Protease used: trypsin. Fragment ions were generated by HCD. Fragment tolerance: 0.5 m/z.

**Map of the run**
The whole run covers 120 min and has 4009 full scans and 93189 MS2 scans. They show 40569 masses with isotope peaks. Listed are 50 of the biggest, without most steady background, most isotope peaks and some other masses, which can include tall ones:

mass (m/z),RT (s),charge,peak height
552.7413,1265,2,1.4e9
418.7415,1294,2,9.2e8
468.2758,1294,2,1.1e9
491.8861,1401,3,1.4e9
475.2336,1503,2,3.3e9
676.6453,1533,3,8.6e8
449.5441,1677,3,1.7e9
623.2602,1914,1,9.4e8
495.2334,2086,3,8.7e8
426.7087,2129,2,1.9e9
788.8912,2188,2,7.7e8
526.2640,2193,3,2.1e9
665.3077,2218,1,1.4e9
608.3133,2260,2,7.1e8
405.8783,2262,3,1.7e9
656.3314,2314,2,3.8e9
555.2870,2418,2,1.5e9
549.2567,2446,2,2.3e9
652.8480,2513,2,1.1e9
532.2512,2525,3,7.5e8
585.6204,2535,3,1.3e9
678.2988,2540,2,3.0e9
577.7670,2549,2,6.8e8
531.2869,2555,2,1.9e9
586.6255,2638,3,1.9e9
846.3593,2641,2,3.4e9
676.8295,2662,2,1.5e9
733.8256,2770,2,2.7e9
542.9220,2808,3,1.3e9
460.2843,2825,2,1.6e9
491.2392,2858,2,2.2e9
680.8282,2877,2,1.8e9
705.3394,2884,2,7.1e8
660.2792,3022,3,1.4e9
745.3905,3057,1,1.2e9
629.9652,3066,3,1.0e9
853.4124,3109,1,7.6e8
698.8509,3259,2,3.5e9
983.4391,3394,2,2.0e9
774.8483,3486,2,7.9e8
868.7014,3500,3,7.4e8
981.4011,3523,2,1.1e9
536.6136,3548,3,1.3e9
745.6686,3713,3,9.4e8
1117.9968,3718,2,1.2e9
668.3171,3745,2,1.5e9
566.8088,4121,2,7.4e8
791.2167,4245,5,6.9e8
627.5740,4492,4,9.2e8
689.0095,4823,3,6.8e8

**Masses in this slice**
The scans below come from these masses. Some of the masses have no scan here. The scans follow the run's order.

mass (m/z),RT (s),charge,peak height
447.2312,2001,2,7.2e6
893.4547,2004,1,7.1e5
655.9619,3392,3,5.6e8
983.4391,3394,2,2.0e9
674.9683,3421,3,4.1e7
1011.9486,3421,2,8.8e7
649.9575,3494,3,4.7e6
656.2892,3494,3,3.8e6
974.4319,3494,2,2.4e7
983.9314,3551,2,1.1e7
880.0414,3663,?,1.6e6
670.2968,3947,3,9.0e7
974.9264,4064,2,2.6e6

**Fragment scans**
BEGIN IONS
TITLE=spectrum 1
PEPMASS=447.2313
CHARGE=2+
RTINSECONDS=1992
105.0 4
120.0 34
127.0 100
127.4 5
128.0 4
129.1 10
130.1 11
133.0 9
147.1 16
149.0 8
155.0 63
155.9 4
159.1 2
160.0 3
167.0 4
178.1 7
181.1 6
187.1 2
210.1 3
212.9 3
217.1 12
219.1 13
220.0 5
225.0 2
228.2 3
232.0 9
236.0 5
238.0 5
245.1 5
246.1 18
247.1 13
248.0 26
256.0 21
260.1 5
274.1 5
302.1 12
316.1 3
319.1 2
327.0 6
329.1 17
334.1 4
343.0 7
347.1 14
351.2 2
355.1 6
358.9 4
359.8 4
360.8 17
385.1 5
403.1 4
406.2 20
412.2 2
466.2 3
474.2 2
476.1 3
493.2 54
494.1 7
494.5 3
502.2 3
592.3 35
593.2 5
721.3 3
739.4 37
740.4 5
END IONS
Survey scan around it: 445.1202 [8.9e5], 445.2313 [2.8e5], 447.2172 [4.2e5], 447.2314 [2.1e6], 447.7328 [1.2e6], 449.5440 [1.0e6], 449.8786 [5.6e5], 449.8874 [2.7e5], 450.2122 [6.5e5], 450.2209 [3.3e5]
Top hit: GPFVSC[+57.0215]VK (prob. 99%)
Identified fragments:
| m/z | ion |
|---|---|
| 127.0 | a2 |
| 155.0 | b2 |
| 493.2 | y4 |
| 739.4 | y6 |
| 592.3 | y5 |
| 120.0 | immonium F |
| 406.2 | y3 |
| 246.1 | y2 |
| 147.1 | y1 |
| 302.1 | b3 |
| 130.1 | y1-17 |
| 129.1 | y1-18 |
| 494.1 | y4 M+1 |
| 593.2 | y5 M+1 |
| 740.4 | y6 M+1 |
| 274.1 | a3 |
| 228.2 | y2-18 |
| 721.3 | y6-18 |

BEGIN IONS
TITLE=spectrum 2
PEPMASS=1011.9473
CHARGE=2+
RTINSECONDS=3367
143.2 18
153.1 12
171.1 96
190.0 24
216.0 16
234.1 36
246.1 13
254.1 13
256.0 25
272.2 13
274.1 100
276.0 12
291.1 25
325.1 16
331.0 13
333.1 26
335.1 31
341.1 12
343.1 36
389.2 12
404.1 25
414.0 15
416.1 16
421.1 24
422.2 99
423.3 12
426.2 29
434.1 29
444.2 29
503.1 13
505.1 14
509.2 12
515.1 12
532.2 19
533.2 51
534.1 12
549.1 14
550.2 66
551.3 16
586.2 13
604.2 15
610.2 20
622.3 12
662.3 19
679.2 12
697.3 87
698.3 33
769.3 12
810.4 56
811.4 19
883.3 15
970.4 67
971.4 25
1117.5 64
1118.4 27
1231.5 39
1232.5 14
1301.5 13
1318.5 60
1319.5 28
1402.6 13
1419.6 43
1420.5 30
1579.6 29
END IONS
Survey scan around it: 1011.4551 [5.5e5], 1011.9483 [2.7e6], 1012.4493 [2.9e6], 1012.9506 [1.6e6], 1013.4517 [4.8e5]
Top hit: AVTD[+57.0215]C[+57.0215]TSNFC[+57.0215]LFQSTSK (prob. 90%)
Identified fragments:
| m/z | ion |
|---|---|
| 422.2 | y4 |
| 171.1 | b2 |
| 697.3 | y6 |
| 970.4 | y8 |
| 550.2 | y5 |
| 1117.5 | y9 |
| 1318.5 | y11 |
| 810.4 | y7 |
| 533.2 | y5-17 |
| 1419.6 | y12 |
| 1231.5 | y10 |
| 234.1 | y2 |
| 698.3 | y6 M+1 |
| 335.1 | y3 |
| 1420.5 | y12 M+1 |
| 1579.6 | y13 |
| 444.2 | b4 |
| 426.2 | b4-18 |
| 1319.5 | y11 M+1 |
| 1118.4 | y9 M+1 |
| 404.1 | y4-18 |
| 971.4 | y8 M+1 |
| 811.4 | y7 M+1 |
| 532.2 | y5-18 |
| 143.2 | a2 |
| 216.0 | y2-18 |
| 551.3 | y5 M+1 |
| 416.1 | a4 |
| 604.2 | b5 |
| 1232.5 | y10 M+1 |
| 272.2 | b3 |
| 1402.6 | y12-17 |
| 254.1 | b3-18 |
| 586.2 | b5-18 |
| 423.3 | y4 M+1 |
| 534.1 | y5-17 M+1 |
| 679.2 | y6-18 |
| 153.1 | b2-18 |

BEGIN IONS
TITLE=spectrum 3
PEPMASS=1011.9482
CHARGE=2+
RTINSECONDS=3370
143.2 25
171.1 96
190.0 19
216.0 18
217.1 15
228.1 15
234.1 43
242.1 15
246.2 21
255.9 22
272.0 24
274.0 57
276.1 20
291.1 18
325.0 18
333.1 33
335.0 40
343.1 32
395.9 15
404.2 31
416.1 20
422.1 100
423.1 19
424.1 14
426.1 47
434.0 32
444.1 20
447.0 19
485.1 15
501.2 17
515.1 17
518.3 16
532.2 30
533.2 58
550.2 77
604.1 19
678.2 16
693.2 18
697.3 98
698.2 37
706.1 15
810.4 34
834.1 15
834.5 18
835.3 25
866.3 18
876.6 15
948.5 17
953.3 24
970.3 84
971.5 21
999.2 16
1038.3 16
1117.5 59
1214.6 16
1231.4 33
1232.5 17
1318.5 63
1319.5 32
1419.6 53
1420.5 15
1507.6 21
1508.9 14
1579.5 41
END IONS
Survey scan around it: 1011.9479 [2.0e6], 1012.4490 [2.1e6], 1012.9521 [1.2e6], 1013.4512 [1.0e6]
The same precursor as scan 2 and at about the same time. The peaks in common include that scan's y6, y7, y8, y9, y10, y11, y12 and y13.
Top hit: AVTD[+57.0215]C[+57.0215]TSNFC[+57.0215]LFQSTSK (prob. 85%) or anything else (prob. 15%)
Identified fragments:
| m/z | ion |
|---|---|
| 422.1 | y4 |
| 697.3 | y6 |
| 171.1 | b2 |
| 970.3 | y8 |
| 550.2 | y5 |
| 1318.5 | y11 |
| 1117.5 | y9 |
| 533.2 | y5-17 |
| 1419.6 | y12 |
| 426.1 | b4-18 |
| 234.1 | y2 |
| 1579.5 | y13 |
| 335.0 | y3 |
| 698.2 | y6 M+1 |
| 810.4 | y7 |
| 1231.4 | y10 |
| 1319.5 | y11 M+1 |
| 404.2 | y4-18 |
| 532.2 | y5-18 |
| 143.2 | a2 |
| 953.3 | y8-17 |
| 272.0 | b3 |
| 971.5 | y8 M+1 |
| 444.1 | b4 |
| 416.1 | a4 |
| 423.1 | y4 M+1 |
| 604.1 | b5 |
| 216.0 | y2-18 |
| 1232.5 | y10 M+1 |
| 876.6 | y14(2+) |
| 1420.5 | y12 M+1 |

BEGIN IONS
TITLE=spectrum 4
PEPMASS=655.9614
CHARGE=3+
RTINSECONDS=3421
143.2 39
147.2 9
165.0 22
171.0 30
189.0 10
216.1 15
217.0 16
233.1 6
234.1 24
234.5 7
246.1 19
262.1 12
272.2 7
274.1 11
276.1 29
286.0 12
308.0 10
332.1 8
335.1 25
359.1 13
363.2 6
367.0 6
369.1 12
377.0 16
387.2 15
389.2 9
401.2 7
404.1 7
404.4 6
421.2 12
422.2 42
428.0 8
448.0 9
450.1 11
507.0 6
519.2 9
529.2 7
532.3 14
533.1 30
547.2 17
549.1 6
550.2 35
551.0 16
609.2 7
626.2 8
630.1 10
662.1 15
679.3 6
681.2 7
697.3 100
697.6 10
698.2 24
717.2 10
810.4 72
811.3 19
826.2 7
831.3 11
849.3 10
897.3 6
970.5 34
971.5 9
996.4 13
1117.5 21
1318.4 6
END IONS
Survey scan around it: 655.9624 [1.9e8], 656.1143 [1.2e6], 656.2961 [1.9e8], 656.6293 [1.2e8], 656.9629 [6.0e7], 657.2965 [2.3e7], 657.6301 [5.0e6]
Compared with scan 2, this peptide measures about 57.02 Da lighter. Recurring here: that scan's y3, y4, y5, y6, y7, y8, y9 and y11. Shifted by that mass: that scan's b4 to 387.2, b5 to 547.2.
Top hit: AVTDC[+57.0215]TSNFC[+57.0215]LFQSTSK (prob. 99%)
Identified fragments:
| m/z | ion |
|---|---|
| 697.3 | y6 |
| 810.4 | y7 |
| 422.2 | y4 |
| 143.2 | a2 |
| 550.2 | y5 |
| 970.5 | y8 |
| 171.0 | b2 |
| 335.1 | y3 |
| 234.1 | y2 |
| 1117.5 | y9 |
| 811.3 | y7 M+1 |
| 547.2 | b5 |
| 387.2 | b4 |
| 216.1 | y2-18 |
| 532.3 | y5-18 |
| 996.4 | b9 |
| 369.1 | b4-18 |
| 831.3 | b8-18 |
| 274.1 | b5(2+) |
| 717.2 | b7-18 |
| 630.1 | b6-18 |
| 849.3 | b8 |
| 971.5 | y8 M+1 |
| 147.2 | y1 |
| 519.2 | a5 |
| 626.2 | b11-18(2+) |
| 272.2 | b3 |
| 529.2 | b5-18 |
| 679.3 | y6-18 |
| 1318.4 | y11 |

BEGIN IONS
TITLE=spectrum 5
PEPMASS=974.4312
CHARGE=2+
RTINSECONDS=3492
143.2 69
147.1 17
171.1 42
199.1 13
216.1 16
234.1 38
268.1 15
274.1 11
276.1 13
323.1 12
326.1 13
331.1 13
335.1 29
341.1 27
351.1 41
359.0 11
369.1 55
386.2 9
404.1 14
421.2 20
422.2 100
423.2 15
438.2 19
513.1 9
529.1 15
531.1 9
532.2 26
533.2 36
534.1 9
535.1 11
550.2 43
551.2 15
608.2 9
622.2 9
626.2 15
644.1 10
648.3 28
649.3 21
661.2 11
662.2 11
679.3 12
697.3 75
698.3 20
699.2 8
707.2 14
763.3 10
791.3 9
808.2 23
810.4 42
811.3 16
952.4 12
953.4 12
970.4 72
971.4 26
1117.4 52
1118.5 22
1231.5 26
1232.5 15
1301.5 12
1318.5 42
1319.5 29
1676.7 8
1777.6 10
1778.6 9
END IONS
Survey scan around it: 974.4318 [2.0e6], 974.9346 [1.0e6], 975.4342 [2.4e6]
Against scan 4, this peptide measures about 18.01 Da lighter. Recurring here: that scan's y3, y4, y5, y6, y7, y8, y9 and y11. Moved by the same mass: that scan's b4 to 369.1, b5 to 529.1.
Top hit: AVTD[-18.0106]C[+57.0215]TSNFC[+57.0215]LFQSTSK (prob. 80%) or AVT[-18.0106]DC[+57.0215]TSNFC[+57.0215]LFQSTSK (prob. 10%)
Identified fragments for the first candidate:
| m/z | ion |
|---|---|
| 422.2 | y4 |
| 697.3 | y6 |
| 970.4 | y8 |
| 143.2 | a2 |
| 369.1 | b4 |
| 1117.4 | y9 |
| 550.2 | y5 |
| 171.1 | b2 |
| 1318.5 | y11 |
| 810.4 | y7 |
| 351.1 | b4-18 |
| 234.1 | y2 |
| 533.2 | y5-17 |
| 335.1 | y3 |
| 1319.5 | y11 M+1 |
| 341.1 | a4 |
| 971.4 | y8 M+1 |
| 532.2 | y5-18 |
| 1231.5 | y10 |
| 1118.5 | y9 M+1 |
| 698.3 | y6 M+1 |
| 147.1 | y1 |
| 216.1 | y2-18 |
| 811.3 | y7 M+1 |
| 1232.5 | y10 M+1 |
| 423.2 | y4 M+1 |
| 529.1 | b5 |
| 551.2 | y5 M+1 |
| 404.1 | y4-18 |
| 953.4 | y8-17 |
| 1301.5 | y11-17 |
| 952.4 | y8-18 |
| 679.3 | y6-18 |
| 1777.6 | y15 |
| 1778.6 | y15 M+1 |
| 534.1 | y5-17 M+1 |
| 1676.7 | y14 |

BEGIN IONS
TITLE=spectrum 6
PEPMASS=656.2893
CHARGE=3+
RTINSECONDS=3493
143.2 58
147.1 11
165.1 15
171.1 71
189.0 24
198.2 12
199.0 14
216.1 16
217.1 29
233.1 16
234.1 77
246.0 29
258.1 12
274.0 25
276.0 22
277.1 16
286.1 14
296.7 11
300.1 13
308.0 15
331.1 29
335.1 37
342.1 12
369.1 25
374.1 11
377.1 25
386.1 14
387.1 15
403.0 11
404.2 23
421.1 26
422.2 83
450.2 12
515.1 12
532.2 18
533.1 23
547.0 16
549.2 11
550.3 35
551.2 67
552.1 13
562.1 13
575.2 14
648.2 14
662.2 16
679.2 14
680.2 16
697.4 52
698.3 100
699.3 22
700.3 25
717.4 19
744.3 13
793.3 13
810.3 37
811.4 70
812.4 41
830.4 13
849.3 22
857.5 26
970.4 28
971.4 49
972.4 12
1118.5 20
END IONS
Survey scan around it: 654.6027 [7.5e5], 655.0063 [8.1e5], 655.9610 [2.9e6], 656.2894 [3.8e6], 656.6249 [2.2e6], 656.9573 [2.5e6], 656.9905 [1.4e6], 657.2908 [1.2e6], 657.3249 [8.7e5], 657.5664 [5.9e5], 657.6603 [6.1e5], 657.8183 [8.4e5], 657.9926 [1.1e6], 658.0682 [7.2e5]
Compared with scan 4, this peptide measures about 0.98 Da heavier. Shared peaks include that scan's b2, b4, b8, y1, y2, y3 and y4.
Top hit: AVTDC[+57.0215]TSNFC[+57.0215]LFQ[+0.9840]STSK (prob. 80%) or AVTDC[+57.0215]TSN[+0.9840]FC[+57.0215]LFQSTSK (prob. 10%)
Identified fragments for the first candidate:
| m/z | ion |
|---|---|
| 698.3 | y6 |
| 422.2 | y4 |
| 234.1 | y2 |
| 171.1 | b2 |
| 811.4 | y7 |
| 551.2 | y5 |
| 143.2 | a2 |
| 971.4 | y8 |
| 812.4 | y7 M+1 |
| 335.1 | y3 |
| 217.1 | y2-17 |
| 404.2 | y4-18 |
| 699.3 | y6 M+1 |
| 849.3 | b8 |
| 1118.5 | y9 |
| 216.1 | y2-18 |
| 387.1 | b4 |
| 648.2 | b6 |
| 552.1 | y5 M+1 |
| 972.4 | y8 M+1 |
| 147.1 | y1 |

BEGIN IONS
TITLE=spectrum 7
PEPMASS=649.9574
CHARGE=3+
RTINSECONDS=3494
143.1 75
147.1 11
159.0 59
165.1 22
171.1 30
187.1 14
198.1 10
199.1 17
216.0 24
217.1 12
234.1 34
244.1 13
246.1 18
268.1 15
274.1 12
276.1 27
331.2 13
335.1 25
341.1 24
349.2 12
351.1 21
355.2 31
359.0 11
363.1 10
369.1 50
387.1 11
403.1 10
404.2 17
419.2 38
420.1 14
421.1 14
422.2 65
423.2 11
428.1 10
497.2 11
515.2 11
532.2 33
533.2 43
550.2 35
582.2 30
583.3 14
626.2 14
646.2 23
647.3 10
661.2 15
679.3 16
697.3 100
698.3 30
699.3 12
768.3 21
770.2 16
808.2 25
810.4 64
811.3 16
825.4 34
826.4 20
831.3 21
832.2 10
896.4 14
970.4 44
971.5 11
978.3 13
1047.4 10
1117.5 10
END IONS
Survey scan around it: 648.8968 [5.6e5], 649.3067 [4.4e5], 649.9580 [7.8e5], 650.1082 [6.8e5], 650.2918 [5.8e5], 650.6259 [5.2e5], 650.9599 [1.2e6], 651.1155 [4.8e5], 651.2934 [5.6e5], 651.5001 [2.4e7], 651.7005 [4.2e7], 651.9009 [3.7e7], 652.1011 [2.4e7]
Top hit: AVTD[-18.0106]C[+57.0215]TSNFC[+57.0215]LFQSTSK (prob. 45%) or AVTDC[+57.0215]TS[-18.0106]NFC[+57.0215]LFQSTSK (prob. 20%) or AVTDC[+57.0215]T[-18.0106]SNFC[+57.0215]LFQSTSK (prob. 15%) or AVT[-18.0106]DC[+57.0215]TSNFC[+57.0215]LFQSTSK (prob. 10%)
Identified fragments for the first candidate:
| m/z | ion |
|---|---|
| 697.3 | y6 |
| 143.1 | a2 |
| 422.2 | y4 |
| 810.4 | y7 |
| 369.1 | b4 |
| 970.4 | y8 |
| 550.2 | y5 |
| 234.1 | y2 |
| 532.2 | y5-18 |
| 698.3 | y6 M+1 |
| 171.1 | b2 |
| 335.1 | y3 |
| 341.1 | a4 |
| 831.3 | b8 |
| 351.1 | b4-18 |
| 404.2 | y4-18 |
| 679.3 | y6-18 |
| 811.3 | y7 M+1 |
| 626.2 | b11(2+) |
| 244.1 | a3 |
| 978.3 | b9 |
| 349.2 | y6(2+) |
| 147.1 | y1 |
| 423.2 | y4 M+1 |
| 971.5 | y8 M+1 |
| 1117.5 | y9 |
| 832.2 | b8 M+1 |

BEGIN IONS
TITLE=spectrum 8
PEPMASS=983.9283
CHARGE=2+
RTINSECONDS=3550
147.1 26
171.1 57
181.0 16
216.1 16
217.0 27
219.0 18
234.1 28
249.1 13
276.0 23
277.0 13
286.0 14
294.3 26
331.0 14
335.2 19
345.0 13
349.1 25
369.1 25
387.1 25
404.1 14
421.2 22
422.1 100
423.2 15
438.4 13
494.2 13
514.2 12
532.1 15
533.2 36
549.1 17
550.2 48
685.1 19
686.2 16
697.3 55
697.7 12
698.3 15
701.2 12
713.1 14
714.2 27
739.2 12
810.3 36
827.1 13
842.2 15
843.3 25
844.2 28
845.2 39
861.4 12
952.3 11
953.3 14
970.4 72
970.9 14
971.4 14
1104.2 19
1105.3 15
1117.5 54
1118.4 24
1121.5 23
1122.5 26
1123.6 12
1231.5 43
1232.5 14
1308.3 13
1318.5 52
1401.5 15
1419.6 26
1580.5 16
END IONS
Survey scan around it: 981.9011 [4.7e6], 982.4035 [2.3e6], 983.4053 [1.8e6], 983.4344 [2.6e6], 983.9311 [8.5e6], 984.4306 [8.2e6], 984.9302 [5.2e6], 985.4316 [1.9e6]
Relative to scan 4, this peptide measures about 0.98 Da heavier. The peaks in common include that scan's y2, y3, y4, y5, y6, y7, y8 and y9.
Top hit: AVTDC[+57.0215]TSN[+0.9840]FC[+57.0215]LFQSTSK (prob. 50%) or AVTDC[+57.0215]TSNFC[+57.0215]LFQSTSK selected as M+1 (prob. 30%) or anything else (prob. 20%)
Identified fragments for the first candidate:
| m/z | ion |
|---|---|
| 422.1 | y4 |
| 970.4 | y8 |
| 171.1 | b2 |
| 697.3 | y6 |
| 1117.5 | y9 |
| 550.2 | y5 |
| 810.3 | y7 |
| 533.2 | y5-17 |
| 234.1 | y2 |
| 217.0 | y2-17 |
| 147.1 | y1 |
| 369.1 | b4-18 |
| 387.1 | b4 |
| 1118.4 | y9 M+1 |
| 335.2 | y3 |
| 216.1 | y2-18 |
| 1580.5 | y13 |
| 532.1 | y5-18 |
| 423.2 | y4 M+1 |
| 1232.5 | y10 |
| 404.1 | y4-18 |

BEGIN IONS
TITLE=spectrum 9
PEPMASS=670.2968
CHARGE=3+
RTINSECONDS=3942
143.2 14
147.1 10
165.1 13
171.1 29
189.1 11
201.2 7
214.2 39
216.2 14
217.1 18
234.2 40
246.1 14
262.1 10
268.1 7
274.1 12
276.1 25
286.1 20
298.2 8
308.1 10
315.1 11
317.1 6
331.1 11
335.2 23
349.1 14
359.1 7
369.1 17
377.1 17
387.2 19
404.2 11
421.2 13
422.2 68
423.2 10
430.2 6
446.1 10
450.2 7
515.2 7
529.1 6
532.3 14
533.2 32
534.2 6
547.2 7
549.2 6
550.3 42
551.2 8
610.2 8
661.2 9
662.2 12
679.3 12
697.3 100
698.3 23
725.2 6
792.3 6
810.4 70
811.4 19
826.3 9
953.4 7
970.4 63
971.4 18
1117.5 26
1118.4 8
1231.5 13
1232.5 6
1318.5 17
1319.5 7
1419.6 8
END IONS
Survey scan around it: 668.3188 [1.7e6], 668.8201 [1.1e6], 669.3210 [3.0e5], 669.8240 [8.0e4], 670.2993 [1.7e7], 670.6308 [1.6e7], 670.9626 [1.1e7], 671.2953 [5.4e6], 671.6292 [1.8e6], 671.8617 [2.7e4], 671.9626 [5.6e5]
Relative to scan 2, the neutral mass is about 14.01 Da lighter. The peaks in common include that scan's y5, y6, y7, y8, y9, y10, y11 and y12. Moved by the same mass: scan 2's b4 to 430.2.
Top hit: [+43.0058]-AVTDC[+57.0215]TSNFC[+57.0215]LFQSTSK (prob. 55%) or anything else (prob. 45%)
Identified fragments:
| m/z | ion |
|---|---|
| 697.3 | y6 |
| 810.4 | y7 |
| 422.2 | y4 |
| 970.4 | y8 |
| 550.3 | y5 |
| 234.2 | y2 |
| 214.2 | b2 |
| 533.2 | y5-17 |
| 1117.5 | y9 |
| 276.1 | y5(2+) |
| 335.2 | y3 |
| 698.3 | y6 M+1 |
| 811.4 | y7 M+1 |
| 971.4 | y8 M+1 |
| 217.1 | y2-17 |
| 1318.5 | y11 |
| 532.3 | y5-18 |
| 216.2 | y2-18 |
| 349.1 | y6(2+) |
| 1231.5 | y10 |
| 679.3 | y6-18 |
| 404.2 | y4-18 |
| 315.1 | b3 |
| 147.1 | y1 |
| 423.2 | y4 M+1 |
| 1419.6 | y12 |
| 1118.4 | y9 M+1 |
| 551.2 | y5 M+1 |
| 298.2 | b3-17 |
| 953.4 | y8-17 |
| 1319.5 | y11 M+1 |
| 792.3 | y7-18 |
| 317.1 | y3-18 |
| 430.2 | b4 |
| 534.2 | y5-17 M+1 |
| 1232.5 | y10 M+1 |

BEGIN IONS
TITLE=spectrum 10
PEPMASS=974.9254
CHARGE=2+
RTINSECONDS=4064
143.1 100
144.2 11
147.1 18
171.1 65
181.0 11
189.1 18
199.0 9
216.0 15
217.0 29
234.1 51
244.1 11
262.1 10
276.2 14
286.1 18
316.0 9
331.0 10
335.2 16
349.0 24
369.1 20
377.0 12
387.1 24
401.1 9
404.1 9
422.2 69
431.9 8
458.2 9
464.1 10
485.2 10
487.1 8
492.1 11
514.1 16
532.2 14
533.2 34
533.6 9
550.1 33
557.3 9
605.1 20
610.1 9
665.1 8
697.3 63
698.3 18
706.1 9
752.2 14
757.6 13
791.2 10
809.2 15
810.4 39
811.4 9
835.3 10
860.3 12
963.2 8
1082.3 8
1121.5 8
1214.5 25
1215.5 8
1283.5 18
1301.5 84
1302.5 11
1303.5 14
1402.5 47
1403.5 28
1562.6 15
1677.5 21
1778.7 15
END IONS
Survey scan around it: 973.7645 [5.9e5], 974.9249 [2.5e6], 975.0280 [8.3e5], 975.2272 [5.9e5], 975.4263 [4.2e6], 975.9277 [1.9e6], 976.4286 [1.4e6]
Relative to scan 4, the neutral mass is about 17.03 Da lighter. The peaks in common include scan 4's b4, y1, y2, y3, y4, y5, y6 and y7. Moved by the same mass: that scan's y11 to 1301.5.
Top hit: AVTDC[+57.0215]TSN[-17.0265]FC[+57.0215]LFQSTSK (prob. 70%) or anything else (prob. 30%)
Identified fragments:
| m/z | ion |
|---|---|
| 143.1 | a2 |
| 1301.5 | y11 |
| 422.2 | y4 |
| 171.1 | b2 |
| 697.3 | y6 |
| 234.1 | y2 |
| 1402.5 | y12 |
| 810.4 | y7 |
| 533.2 | y5-17 |
| 550.1 | y5 |
| 217.0 | y2-17 |
| 1403.5 | y12 M+1 |
| 1214.5 | y10 |
| 387.1 | b4 |
| 1677.5 | y14 |
| 369.1 | b4-18 |
| 698.3 | y6 M+1 |
| 147.1 | y1 |
| 1283.5 | y11-18 |
| 335.2 | y3 |
| 1778.7 | y15 |
| 216.0 | y2-18 |
| 1562.6 | y13 |
| 532.2 | y5-18 |
| 244.1 | a3 |
| 1302.5 | y11 M+1 |
| 404.1 | y4-18 |
| 811.4 | y7 M+1 |
| 1215.5 | y10 M+1 |

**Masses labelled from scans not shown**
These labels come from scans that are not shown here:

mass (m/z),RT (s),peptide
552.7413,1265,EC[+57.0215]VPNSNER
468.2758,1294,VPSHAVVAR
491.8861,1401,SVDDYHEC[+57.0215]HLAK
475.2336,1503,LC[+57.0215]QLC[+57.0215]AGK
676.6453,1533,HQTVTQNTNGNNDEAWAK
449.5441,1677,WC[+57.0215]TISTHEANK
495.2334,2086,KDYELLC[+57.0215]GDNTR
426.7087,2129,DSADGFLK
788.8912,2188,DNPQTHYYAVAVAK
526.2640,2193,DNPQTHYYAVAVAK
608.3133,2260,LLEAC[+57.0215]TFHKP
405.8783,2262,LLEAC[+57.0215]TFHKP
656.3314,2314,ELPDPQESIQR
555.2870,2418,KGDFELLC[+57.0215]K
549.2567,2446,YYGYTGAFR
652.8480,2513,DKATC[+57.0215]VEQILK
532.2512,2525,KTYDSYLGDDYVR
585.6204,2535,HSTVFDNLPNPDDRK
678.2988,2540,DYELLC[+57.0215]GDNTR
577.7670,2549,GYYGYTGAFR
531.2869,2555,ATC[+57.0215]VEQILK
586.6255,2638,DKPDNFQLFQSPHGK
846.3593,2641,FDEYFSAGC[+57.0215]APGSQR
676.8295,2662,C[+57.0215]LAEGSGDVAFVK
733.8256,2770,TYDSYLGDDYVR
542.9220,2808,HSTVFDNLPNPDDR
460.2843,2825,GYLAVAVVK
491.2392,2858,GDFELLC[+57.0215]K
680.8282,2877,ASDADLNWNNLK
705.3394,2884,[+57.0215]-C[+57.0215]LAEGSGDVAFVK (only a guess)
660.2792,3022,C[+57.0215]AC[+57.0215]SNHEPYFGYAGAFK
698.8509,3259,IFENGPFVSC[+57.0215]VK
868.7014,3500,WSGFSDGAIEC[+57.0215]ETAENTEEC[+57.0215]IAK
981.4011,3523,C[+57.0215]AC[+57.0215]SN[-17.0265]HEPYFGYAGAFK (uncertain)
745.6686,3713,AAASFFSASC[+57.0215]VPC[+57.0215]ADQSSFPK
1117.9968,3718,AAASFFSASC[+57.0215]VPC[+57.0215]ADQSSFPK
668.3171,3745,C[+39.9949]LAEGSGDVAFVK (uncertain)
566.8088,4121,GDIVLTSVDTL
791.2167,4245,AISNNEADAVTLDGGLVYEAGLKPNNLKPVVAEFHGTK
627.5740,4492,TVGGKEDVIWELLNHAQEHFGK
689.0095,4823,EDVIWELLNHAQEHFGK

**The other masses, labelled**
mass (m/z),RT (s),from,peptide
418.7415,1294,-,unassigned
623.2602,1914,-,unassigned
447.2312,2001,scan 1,GPFVSC[+57.0215]VK
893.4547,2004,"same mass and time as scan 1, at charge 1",GPFVSC[+57.0215]VK
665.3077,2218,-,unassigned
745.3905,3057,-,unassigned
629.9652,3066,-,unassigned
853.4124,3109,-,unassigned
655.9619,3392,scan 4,AVTDC[+57.0215]TSNFC[+57.0215]LFQSTSK
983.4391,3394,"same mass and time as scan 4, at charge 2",AVTDC[+57.0215]TSNFC[+57.0215]LFQSTSK
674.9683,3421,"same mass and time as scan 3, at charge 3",AVTD[+57.0215]C[+57.0215]TSNFC[+57.0215]LFQSTSK
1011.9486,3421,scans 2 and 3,AVTD[+57.0215]C[+57.0215]TSNFC[+57.0215]LFQSTSK
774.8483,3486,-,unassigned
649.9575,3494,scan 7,AVTD[-18.0106]C[+57.0215]TSNFC[+57.0215]LFQSTSK (site uncertain)
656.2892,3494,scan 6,AVTDC[+57.0215]TSNFC[+57.0215]LFQ[+0.9840]STSK (site uncertain)
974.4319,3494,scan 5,AVTD[-18.0106]C[+57.0215]TSNFC[+57.0215]LFQSTSK (site uncertain)
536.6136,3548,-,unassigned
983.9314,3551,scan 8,AVTDC[+57.0215]TSN[+0.9840]FC[+57.0215]LFQSTSK (uncertain)
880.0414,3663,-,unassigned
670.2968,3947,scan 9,[+43.0058]-AVTDC[+57.0215]TSNFC[+57.0215]LFQSTSK (uncertain)
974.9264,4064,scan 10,AVTDC[+57.0215]TSN[-17.0265]FC[+57.0215]LFQSTSK (uncertain)